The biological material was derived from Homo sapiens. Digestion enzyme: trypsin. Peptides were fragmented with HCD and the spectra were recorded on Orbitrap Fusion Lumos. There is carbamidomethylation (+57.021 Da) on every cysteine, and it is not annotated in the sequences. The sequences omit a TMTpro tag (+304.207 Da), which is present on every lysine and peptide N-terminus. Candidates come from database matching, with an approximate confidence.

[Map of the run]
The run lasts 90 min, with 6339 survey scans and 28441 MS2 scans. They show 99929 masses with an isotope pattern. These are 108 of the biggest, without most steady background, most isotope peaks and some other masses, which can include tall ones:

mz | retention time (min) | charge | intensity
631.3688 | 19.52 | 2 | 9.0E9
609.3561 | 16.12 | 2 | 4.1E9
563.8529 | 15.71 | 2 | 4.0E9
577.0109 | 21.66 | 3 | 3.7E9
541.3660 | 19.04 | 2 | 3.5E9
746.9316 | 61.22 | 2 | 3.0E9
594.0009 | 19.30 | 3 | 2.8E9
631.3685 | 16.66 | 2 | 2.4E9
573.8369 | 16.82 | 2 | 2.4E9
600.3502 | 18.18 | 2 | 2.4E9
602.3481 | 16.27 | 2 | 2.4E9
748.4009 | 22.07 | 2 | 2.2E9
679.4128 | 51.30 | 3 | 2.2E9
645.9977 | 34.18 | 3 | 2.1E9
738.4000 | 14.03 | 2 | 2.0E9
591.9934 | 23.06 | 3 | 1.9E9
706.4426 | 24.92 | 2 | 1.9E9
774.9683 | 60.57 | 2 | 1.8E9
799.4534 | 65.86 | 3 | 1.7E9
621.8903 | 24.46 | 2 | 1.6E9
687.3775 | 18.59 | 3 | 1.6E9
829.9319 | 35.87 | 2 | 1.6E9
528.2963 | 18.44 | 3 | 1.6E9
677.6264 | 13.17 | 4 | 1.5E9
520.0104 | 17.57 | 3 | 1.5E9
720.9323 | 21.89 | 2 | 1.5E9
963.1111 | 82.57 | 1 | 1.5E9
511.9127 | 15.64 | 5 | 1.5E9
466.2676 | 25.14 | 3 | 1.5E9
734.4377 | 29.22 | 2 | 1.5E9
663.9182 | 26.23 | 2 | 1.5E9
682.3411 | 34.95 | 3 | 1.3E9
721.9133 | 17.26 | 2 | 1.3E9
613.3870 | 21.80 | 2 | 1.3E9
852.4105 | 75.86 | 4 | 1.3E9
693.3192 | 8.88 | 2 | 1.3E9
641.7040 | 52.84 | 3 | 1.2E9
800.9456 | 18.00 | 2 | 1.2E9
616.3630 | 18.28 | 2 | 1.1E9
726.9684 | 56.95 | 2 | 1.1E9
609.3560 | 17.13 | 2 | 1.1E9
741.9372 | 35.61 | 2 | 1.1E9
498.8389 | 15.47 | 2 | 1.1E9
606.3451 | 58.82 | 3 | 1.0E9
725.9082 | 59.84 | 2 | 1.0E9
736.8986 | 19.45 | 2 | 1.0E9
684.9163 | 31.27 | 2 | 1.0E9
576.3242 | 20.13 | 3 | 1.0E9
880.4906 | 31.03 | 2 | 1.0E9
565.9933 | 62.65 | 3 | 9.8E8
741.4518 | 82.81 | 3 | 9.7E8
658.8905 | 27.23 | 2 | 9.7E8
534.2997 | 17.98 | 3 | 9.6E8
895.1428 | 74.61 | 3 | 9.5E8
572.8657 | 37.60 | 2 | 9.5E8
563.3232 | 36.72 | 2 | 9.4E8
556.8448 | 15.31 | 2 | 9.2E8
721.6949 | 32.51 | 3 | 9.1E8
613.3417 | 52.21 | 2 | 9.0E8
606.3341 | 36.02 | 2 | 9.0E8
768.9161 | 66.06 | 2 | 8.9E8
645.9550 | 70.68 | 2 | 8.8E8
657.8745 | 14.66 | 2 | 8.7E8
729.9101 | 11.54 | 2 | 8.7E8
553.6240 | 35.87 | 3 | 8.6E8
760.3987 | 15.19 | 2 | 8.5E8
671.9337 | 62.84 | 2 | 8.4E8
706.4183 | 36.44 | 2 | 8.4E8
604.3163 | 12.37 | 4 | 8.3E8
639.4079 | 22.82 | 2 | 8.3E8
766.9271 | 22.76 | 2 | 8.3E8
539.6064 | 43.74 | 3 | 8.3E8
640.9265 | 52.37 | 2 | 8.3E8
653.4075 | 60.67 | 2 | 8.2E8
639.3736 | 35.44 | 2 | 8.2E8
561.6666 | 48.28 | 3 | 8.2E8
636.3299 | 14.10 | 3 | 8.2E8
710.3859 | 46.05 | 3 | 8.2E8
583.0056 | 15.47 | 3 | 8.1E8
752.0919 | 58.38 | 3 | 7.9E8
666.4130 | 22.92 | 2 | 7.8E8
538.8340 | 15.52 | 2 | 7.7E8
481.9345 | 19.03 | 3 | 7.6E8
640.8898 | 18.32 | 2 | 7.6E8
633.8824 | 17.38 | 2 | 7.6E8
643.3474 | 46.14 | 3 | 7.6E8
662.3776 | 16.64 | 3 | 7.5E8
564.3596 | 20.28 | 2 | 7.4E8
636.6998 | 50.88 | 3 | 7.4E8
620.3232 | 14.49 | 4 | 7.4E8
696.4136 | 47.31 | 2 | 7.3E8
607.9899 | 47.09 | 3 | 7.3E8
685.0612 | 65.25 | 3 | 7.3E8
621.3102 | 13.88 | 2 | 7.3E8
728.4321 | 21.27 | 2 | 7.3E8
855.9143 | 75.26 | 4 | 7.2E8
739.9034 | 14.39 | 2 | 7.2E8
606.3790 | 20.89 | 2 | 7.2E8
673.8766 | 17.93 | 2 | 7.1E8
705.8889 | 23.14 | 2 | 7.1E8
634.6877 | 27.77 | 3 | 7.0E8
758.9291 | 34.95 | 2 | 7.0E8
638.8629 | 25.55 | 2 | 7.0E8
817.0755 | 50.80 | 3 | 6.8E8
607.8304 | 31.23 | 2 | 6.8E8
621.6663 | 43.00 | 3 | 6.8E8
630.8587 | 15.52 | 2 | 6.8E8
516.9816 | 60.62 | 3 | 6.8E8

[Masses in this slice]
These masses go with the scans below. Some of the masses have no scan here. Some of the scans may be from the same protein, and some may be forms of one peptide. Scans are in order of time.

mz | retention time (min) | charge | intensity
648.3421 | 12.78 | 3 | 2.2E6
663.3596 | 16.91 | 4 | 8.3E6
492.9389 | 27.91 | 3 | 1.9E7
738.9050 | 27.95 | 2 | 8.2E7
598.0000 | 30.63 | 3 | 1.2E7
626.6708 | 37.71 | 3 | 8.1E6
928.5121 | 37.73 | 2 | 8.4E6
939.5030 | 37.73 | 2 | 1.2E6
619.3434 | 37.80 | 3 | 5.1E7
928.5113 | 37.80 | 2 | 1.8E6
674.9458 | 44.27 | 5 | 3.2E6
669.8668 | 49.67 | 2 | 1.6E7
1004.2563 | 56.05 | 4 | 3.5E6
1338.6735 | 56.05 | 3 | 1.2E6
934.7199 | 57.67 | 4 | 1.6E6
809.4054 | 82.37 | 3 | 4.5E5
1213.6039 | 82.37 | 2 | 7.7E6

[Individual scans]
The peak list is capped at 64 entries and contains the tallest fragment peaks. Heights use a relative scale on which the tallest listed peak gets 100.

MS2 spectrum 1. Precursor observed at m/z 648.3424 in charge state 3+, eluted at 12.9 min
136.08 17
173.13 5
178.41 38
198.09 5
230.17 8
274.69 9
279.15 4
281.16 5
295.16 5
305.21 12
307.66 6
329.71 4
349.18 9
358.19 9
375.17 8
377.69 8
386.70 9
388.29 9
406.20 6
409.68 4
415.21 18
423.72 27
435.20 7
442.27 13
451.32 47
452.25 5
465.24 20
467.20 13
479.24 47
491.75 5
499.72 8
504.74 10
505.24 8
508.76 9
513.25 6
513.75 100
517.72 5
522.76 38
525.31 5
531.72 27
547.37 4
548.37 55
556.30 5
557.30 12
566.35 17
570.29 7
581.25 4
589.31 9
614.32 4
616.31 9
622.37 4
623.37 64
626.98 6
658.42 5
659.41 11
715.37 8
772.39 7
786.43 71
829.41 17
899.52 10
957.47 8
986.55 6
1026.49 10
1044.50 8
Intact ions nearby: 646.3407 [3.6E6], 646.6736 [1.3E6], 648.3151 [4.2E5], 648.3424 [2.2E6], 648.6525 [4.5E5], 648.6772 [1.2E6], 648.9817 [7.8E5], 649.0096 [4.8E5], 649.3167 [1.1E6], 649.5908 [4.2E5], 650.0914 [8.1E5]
Assigned peaks:
y_1 +K: 451.32
y_2 +D: 566.35
y_3 +G: 623.37
y_4 +Y: 786.43
y_5 +I: 899.52
y_6 +S: 986.55
b_1 +H: 442.27
b_2 +D: 557.30
b_2^2+: 279.15
b_3 +G: 614.32
b_3^2+: 307.66
b_4 +T: 715.37
b_4^2+: 358.19
b_5 +G: 772.39
b_5^2+: 386.70
b_6 +G: 829.41
b_6^2+: 415.21
b_7 +Q: 957.47
b_7^2+: 479.24
b_8 +S: 1044.50
b_8^2+: 522.76
b_4-H2O^2+: 349.18
b_5-H2O^2+: 377.69
b_6-H2O^2+: 406.20
b_8-H2O: 1026.49
b_8-H2O^2+: 513.75
b_9-H2O^2+: 570.29
immonium Y: 136.08
intact tag: 305.21
Best match: HDGTGGQSIYGDK
Confidence in the match: 99%
Alternatives: nothing close

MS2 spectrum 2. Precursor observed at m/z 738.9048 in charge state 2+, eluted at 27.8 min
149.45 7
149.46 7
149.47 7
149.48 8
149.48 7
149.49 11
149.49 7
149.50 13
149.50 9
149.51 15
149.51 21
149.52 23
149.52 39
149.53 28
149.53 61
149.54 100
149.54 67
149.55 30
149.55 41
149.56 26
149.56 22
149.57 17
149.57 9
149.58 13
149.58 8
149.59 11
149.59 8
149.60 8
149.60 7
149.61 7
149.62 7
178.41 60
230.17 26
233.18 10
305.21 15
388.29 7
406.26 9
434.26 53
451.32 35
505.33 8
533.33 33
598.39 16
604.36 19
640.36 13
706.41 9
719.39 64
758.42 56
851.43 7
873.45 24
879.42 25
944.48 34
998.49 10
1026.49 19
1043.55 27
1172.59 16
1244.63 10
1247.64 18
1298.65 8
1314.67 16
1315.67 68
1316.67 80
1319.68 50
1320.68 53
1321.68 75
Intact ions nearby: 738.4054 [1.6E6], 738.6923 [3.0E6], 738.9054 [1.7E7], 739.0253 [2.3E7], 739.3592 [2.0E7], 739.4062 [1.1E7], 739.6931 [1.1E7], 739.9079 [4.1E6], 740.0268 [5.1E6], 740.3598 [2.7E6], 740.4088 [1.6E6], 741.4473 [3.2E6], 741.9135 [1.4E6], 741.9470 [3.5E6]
Assigned peaks:
y_1 +K: 451.32
y_2 +F: 598.39
y_3 +C: 758.42
y_4 +D: 873.45
y_5 +A: 944.48
y_6 +V: 1043.55
b_1 +E: 434.26
b_2 +V: 533.33
b_3 +A: 604.36
b_4 +D: 719.39
b_5 +C: 879.42
b_6 +F: 1026.49
a_1: 406.26
a_2: 505.33
a_5: 851.43
a_6: 998.49
intact tag: 305.21
Best match: EVADCFK
Confidence in the match: 99%
Alternatives: nothing close

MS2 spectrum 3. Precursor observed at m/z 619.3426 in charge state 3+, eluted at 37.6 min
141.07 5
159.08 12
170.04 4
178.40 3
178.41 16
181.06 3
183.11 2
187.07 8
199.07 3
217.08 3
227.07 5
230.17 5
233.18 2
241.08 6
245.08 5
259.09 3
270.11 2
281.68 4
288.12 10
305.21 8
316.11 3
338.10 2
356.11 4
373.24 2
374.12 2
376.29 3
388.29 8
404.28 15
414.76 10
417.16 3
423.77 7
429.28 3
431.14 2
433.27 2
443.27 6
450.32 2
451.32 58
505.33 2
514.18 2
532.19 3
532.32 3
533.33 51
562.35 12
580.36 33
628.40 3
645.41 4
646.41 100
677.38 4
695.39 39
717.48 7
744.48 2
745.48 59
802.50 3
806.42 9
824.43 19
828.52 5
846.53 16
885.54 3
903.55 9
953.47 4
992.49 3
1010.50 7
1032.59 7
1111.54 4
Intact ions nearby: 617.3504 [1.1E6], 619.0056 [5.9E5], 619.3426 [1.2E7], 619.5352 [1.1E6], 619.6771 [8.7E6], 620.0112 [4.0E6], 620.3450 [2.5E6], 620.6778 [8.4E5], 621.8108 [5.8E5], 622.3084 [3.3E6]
Assigned peaks:
y_1 +K: 451.32
y_2 +E: 580.36
y_3 +D: 695.39
y_4 +E: 824.43
y_5 +E: 953.47
y_6 +G: 1010.50
y_7 +T: 1111.54
b_1 +V: 404.28
b_2 +E: 533.33
b_3 +L: 646.41
b_4 +V: 745.48
b_5 +T: 846.53
b_6 +G: 903.55
b_7 +E: 1032.59
y_2-H2O: 562.35
y_2-H2O^2+: 281.68
y_3-H2O: 677.38
y_4-H2O: 806.42
y_6-H2O: 992.49
b_3-H2O: 628.40
b_5-H2O: 828.52
b_6-H2O: 885.54
a_1: 376.29
a_2: 505.33
a_4: 717.48
internal-TG-H2O: 141.07
internal-TG: 159.08
internal-GE: 187.07
internal-ED-CO: 217.08
internal-ED-H2O: 227.07
internal-EE-H2O: 241.08
internal-ED: 245.08
internal-EE: 259.09
internal-TGE-H2O: 270.11
internal-TGE: 288.12
internal-GEE: 316.11
internal-EED-H2O: 356.11
internal-EED: 374.12
internal-TGEE: 417.16
internal-GEED: 431.14
intact tag: 305.21
Best match: VELVTGEEDEK
Confidence in the match: 99%
Alternatives: nothing close

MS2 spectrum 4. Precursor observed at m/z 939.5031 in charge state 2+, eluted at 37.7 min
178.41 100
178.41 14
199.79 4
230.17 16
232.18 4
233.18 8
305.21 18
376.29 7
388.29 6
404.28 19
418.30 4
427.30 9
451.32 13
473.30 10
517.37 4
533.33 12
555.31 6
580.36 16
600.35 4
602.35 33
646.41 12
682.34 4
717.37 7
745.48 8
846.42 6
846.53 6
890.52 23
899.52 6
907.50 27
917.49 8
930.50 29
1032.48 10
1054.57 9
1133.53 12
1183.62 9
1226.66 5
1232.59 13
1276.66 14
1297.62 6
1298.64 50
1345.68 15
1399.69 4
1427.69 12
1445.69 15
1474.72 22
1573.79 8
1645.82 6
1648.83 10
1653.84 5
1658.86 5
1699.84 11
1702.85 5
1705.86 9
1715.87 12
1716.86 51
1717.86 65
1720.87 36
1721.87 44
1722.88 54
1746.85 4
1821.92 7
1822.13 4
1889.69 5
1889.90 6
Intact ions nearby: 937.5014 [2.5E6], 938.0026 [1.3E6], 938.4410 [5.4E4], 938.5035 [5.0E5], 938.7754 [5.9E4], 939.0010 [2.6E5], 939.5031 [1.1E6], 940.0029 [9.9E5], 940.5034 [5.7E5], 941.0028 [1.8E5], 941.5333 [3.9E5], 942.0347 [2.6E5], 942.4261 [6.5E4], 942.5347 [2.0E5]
Relative to scan 3, the neutral mass is about 21.99 Da heavier. Recurring here: scan 3's b_1, b_2, b_3, b_4, b_5, y_1 and y_2. Shifted by that mass: scan 3's b_7 to 1054.57, y_6 to 1032.48, y_7 to 1133.53.
Assigned peaks:
y_1 +K: 451.32
y_2 +E: 580.36
y_6: 1032.48
y_7 +T: 1133.53
y_8 +V: 1232.59
y_9 +L: 1345.68
y_10 +E: 1474.72
b_1 +V: 404.28
b_2 +E: 533.33
b_3 +L: 646.41
b_4 +V: 745.48
b_5 +T: 846.53
b_7 +GE[Cation:Na]: 1054.57
b_8 +E: 1183.62
b_9 +D: 1298.64
b_10 +E: 1427.69
a_1: 376.29
a_10: 1399.69
p-H2O^2+: 930.50
intact tag: 305.21
Best match: VELVTGEEDEK plus a sodium ion in place of a proton (+21.982 Da), site not determined
Confidence in the match: 90%
Alternatives: nothing close

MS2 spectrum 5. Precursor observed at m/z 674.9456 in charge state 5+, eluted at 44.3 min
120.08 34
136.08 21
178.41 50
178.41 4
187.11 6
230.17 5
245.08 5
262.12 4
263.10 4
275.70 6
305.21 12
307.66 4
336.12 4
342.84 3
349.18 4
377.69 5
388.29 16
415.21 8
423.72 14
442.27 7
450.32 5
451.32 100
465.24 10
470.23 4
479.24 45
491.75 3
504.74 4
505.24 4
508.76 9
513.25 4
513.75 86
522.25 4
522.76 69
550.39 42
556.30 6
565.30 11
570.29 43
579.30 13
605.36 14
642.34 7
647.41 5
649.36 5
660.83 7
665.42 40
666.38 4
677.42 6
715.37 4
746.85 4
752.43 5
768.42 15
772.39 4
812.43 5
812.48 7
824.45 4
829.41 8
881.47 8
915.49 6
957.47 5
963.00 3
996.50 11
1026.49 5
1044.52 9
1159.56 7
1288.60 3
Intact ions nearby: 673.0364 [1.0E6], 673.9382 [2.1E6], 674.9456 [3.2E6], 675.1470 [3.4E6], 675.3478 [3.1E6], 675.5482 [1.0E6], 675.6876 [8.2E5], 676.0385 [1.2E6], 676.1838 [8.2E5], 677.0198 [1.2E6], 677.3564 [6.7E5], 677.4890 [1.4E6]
Compared with scan 1, this peptide measures about 1427.69 Da heavier. Shared peaks include that scan's b_4, b_5, b_6, b_6^2+, b_7, b_7^2+, b_8^2+ and y_1.
Assigned peaks:
y_1 +K: 451.32
y_2 +V: 550.39
y_2^2+: 275.70
y_3 +D: 665.42
y_4 +F: 812.48
b_1 +H: 442.27
b_3^2+ +DG: 307.66
b_4 +T: 715.37
b_5 +G: 772.39
b_6 +G: 829.41
b_6^2+: 415.21
b_7 +Q: 957.47
b_7^2+: 479.24
b_8^2+ +S: 522.76
b_9^2+ +I: 579.30
b_10^2+ +Y: 660.83
b_12^2+ +GD: 746.85
b_13^2+ +K: 963.00
b_13^3+: 642.34
y_3-H2O: 647.41
b_4-H2O^2+: 349.18
b_5-H2O^2+: 377.69
b_7-H2O^2+: 470.23
b_8-H2O: 1026.49
b_8-H2O^2+: 513.75
b_9-H2O^2+: 570.29
internal-ED: 245.08
internal-NF: 262.12
internal-FD: 263.10
internal-YGD: 336.12
internal-GDK: 605.36
internal-GDKF: 752.43
internal-YGDK: 768.42
internal-DKFE: 824.45
immonium F: 120.08
immonium Y: 136.08
intact tag: 305.21
Best match: HDGTGGQSIYGDKFEDENFDVK
Confidence in the match: 99%
Alternatives: nothing close

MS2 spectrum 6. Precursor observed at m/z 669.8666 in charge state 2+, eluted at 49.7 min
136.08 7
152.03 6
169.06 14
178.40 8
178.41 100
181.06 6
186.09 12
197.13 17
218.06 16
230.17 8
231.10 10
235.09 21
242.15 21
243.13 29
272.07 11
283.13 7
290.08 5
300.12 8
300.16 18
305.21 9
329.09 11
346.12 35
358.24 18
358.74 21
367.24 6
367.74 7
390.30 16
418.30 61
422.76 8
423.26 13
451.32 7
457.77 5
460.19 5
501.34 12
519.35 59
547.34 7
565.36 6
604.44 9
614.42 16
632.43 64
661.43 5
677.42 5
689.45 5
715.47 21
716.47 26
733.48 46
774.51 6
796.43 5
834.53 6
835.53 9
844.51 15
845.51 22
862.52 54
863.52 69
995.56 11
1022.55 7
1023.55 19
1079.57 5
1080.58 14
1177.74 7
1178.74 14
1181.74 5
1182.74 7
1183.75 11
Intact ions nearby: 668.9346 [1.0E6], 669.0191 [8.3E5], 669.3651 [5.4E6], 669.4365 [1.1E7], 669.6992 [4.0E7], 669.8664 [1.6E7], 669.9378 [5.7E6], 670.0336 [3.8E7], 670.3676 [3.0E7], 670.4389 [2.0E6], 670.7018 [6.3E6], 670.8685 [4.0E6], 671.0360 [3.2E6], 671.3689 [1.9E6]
Assigned peaks:
b_1 +I: 418.30
b_2 +T: 519.35
b_3 +I: 632.43
b_4 +T: 733.48
b_5 +E: 862.52
b_6 +C: 1022.55
b_7 +G: 1079.57
y_2-H2O: 242.15
y_2-NH3: 243.13
y_3-NH3: 300.16
y_4-NH3: 460.19
b_2-H2O: 501.34
b_3-H2O: 614.42
b_4-H2O: 715.47
b_5-H2O: 844.51
a_1: 390.30
a_3: 604.44
a_5: 834.53
internal-CGQ: 346.12
intact tag: 305.21
Best match: ITITECGQI
Confidence in the match: 99%
Alternatives: nothing close

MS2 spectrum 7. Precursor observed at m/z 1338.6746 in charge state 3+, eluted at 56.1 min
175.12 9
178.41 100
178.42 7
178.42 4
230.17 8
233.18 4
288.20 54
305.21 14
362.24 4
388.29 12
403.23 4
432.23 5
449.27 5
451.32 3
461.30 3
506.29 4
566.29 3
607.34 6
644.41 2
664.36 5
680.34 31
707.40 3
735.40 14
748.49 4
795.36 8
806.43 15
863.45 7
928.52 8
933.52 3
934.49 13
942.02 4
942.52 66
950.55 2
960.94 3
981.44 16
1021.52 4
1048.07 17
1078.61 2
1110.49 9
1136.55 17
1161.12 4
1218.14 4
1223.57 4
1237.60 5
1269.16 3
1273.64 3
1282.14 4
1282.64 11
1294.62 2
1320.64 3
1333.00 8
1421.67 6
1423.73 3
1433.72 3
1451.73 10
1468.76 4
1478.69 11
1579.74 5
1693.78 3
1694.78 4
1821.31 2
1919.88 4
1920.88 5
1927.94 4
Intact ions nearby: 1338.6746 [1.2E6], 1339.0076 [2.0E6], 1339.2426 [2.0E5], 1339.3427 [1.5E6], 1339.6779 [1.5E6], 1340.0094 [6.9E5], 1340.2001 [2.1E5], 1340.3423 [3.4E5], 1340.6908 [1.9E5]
Assigned peaks:
y_1 +R: 175.12
y_2 +L: 288.20
y_3 +D: 403.23
y_4 +Y: 566.29
y_5 +N: 680.34
y_6 +D: 795.36
y_7 +W: 981.44
y_8 +E: 1110.49
y_9 +L: 1223.57
y_11 +PT: 1421.67
y_12 +G: 1478.69
y_13 +T: 1579.74
y_14 +N: 1693.78
y_16 +PE: 1919.88
y_19^2+ +KPN: 1282.14
b_1 +G: 362.24
b_2 +S: 449.27
b_3 +G: 506.29
b_4 +T: 607.34
b_5 +G: 664.36
b_6 +A: 735.40
b_7 +A: 806.43
b_8 +G: 863.45
b_9 +A: 934.49
b_10 +S: 1021.52
b_11 +D: 1136.55
b_12 +T: 1237.60
b_14 +TI: 1451.73
b_15^2+ +K: 942.52
b_17^2+ +PN: 1048.07
b_19^2+ +PE: 1161.12
b_20^2+ +N: 1218.14
y_19-NH3^2+: 1273.64
b_13-H2O: 1320.64
b_14-H2O: 1433.72
b_15-H2O^2+: 933.52
a_6: 707.40
a_14: 1423.73
p-NH3^3+: 1333.00
internal-KPN: 644.41
internal-TTIK: 748.49
intact tag: 305.21
y_19^2+ isotope: 1282.64
y_14 isotope: 1694.78
y_16 isotope: 1920.88
Best match: GSGTGAAGASDTTIKPNPENTGPTLEWDNYDLR
Confidence in the match: 99%
Alternatives: nothing close

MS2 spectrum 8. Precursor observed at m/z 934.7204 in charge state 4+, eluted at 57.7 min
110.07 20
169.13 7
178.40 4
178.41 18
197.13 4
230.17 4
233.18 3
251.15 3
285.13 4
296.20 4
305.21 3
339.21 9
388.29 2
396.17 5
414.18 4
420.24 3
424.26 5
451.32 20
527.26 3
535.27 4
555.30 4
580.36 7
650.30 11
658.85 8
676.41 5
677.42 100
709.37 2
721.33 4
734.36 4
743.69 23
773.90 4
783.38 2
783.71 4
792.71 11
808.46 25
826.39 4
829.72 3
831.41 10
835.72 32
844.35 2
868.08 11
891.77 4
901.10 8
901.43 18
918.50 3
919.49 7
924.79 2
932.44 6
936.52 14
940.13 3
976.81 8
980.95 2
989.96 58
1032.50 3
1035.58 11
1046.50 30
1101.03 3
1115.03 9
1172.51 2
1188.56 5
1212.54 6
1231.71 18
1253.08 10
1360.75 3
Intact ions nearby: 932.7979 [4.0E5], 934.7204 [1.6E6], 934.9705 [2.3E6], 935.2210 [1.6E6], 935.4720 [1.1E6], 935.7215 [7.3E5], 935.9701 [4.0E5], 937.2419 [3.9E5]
Assigned peaks:
y_1 +K: 451.32
y_2 +E: 580.36
y_3 +P: 677.42
y_3^2+: 339.21
y_4 +M: 808.46
y_5 +Q: 936.52
y_6 +V: 1035.58
y_8 +PV: 1231.71
y_9 +E: 1360.75
b_1 +D: 420.24
b_2 +D: 535.27
b_3 +D: 650.30
b_4 +A: 721.33
b_6^2+ +YK: 658.85
b_7^2+ +T: 709.37
b_8^2+ +E: 773.90
b_9^2+ +D: 831.41
b_11^2+ +SD: 932.44
b_12^2+ +D: 989.96
b_13^2+ +I: 1046.50
b_14^2+ +H: 1115.03
b_14^3+: 743.69
b_15^2+ +F: 1188.56
b_15^3+: 792.71
b_16^2+ +E: 1253.08
b_16^3+: 835.72
b_17^3+ +P: 868.08
b_18^3+ +V: 901.10
b_20^3+ +VQ: 976.81
y_5-H2O: 918.50
y_5-NH3: 919.49
b_12-H2O^2+: 980.95
internal-PV-CO: 169.13
internal-PV: 197.13
internal-IH: 251.15
internal-HF: 285.13
internal-PVV: 296.20
internal-HFE-H2O: 396.17
internal-HFE: 414.18
internal-PVVQ: 424.26
internal-IHFE: 527.26
internal-PVVQM: 555.30
immonium H: 110.07
intact tag: 305.21
b_18^3+ isotope: 901.43
Best match: DDDAYKTEDSDDIHFEPVVQMPEK
Confidence in the match: 99%
Alternatives: nothing close

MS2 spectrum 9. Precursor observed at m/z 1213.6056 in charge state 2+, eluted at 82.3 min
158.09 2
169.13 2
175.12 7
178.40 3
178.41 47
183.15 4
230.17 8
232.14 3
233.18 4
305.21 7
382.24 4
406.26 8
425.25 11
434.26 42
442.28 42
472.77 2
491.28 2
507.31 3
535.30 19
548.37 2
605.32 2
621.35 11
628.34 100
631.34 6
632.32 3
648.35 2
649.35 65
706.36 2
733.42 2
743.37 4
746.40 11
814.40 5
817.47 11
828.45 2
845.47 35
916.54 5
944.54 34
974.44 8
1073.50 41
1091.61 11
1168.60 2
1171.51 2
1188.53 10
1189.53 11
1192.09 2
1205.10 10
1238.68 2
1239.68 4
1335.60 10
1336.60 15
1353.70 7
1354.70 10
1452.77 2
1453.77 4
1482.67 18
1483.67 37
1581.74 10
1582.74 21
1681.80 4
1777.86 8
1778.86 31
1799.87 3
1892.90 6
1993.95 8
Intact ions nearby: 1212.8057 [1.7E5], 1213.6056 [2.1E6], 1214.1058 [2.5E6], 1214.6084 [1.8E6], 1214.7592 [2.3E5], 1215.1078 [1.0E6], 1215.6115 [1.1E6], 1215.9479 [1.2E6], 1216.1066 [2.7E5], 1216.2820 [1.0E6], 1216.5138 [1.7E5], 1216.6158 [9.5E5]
Assigned peaks:
y_1 +R: 175.12
y_2 +G: 232.14
y_4 +PL: 442.28
y_6 +GE: 628.34
y_7 +D: 743.37
y_8 +A: 814.40
y_9 +C: 974.44
y_10 +V: 1073.50
y_11 +D: 1188.53
y_12 +F: 1335.60
y_13 +F: 1482.67
y_14 +V: 1581.74
y_16 +PV: 1777.86
b_1 +E: 434.26
b_2 +T: 535.30
b_3 +N: 649.35
b_4 +P: 746.40
b_5 +V: 845.47
b_6 +V: 944.54
b_7 +F: 1091.61
b_8 +F: 1238.68
b_9 +D: 1353.70
b_10 +V: 1452.77
y_1-NH3: 158.09
y_4-NH3: 425.25
y_11-NH3: 1171.51
b_3-H2O: 631.34
b_3-NH3: 632.32
b_5-NH3: 828.45
a_1: 406.26
a_2: 507.31
a_3: 621.35
a_5: 817.47
a_6: 916.54
p-NH3^2+: 1205.10
intact tag: 305.21
y_11 isotope: 1189.53
b_8 isotope: 1239.68
y_12 isotope: 1336.60
b_9 isotope: 1354.70
Best match: ETNPVVFFDVCADGEPLGR
Confidence in the match: 99%
Alternatives: nothing close

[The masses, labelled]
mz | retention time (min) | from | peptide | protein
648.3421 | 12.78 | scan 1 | HDGTGGQSIYGDK | RANBP2
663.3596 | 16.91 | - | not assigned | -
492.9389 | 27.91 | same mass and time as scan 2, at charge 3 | EVADCFK | RANBP2
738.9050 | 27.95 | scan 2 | EVADCFK | RANBP2
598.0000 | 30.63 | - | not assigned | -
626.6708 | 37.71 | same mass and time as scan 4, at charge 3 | VELVTGEEDEK and a sodium ion in place of a proton (+21.982 Da), position not fixed by the fragments | RANBP2
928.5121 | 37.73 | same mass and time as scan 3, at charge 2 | VELVTGEEDEK | RANBP2
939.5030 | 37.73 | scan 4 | VELVTGEEDEK plus a sodium ion in place of a proton (+21.982 Da), site not determined | RANBP2
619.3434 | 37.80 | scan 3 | VELVTGEEDEK | RANBP2
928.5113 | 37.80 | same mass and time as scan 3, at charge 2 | VELVTGEEDEK | RANBP2
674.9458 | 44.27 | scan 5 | HDGTGGQSIYGDKFEDENFDVK | RANBP2
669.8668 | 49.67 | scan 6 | ITITECGQI | RANBP2
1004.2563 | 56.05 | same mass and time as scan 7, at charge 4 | GSGTGAAGASDTTIKPNPENTGPTLEWDNYDLR | RANBP2 (or a close relative)
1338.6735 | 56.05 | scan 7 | GSGTGAAGASDTTIKPNPENTGPTLEWDNYDLR | RANBP2 (or a close relative)
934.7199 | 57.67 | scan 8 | DDDAYKTEDSDDIHFEPVVQMPEK | RANBP2 (or a close relative)
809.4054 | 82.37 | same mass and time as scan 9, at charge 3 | ETNPVVFFDVCADGEPLGR | RANBP2
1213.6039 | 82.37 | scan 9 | ETNPVVFFDVCADGEPLGR | RANBP2

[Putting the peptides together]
- Scans 1, 2, 3, 4, 5, 6, 7, 8 and 9: 8 peptides of E3 SUMO-protein ligase RanBP2 (RANBP2, P49792). These scans cover residues 1999-2033, 2198-2230, 3028-3034, 3061-3079, 3130-3151 and 3216-3224 of its 3224 residues. 2 of the peptides could also come from a close relative.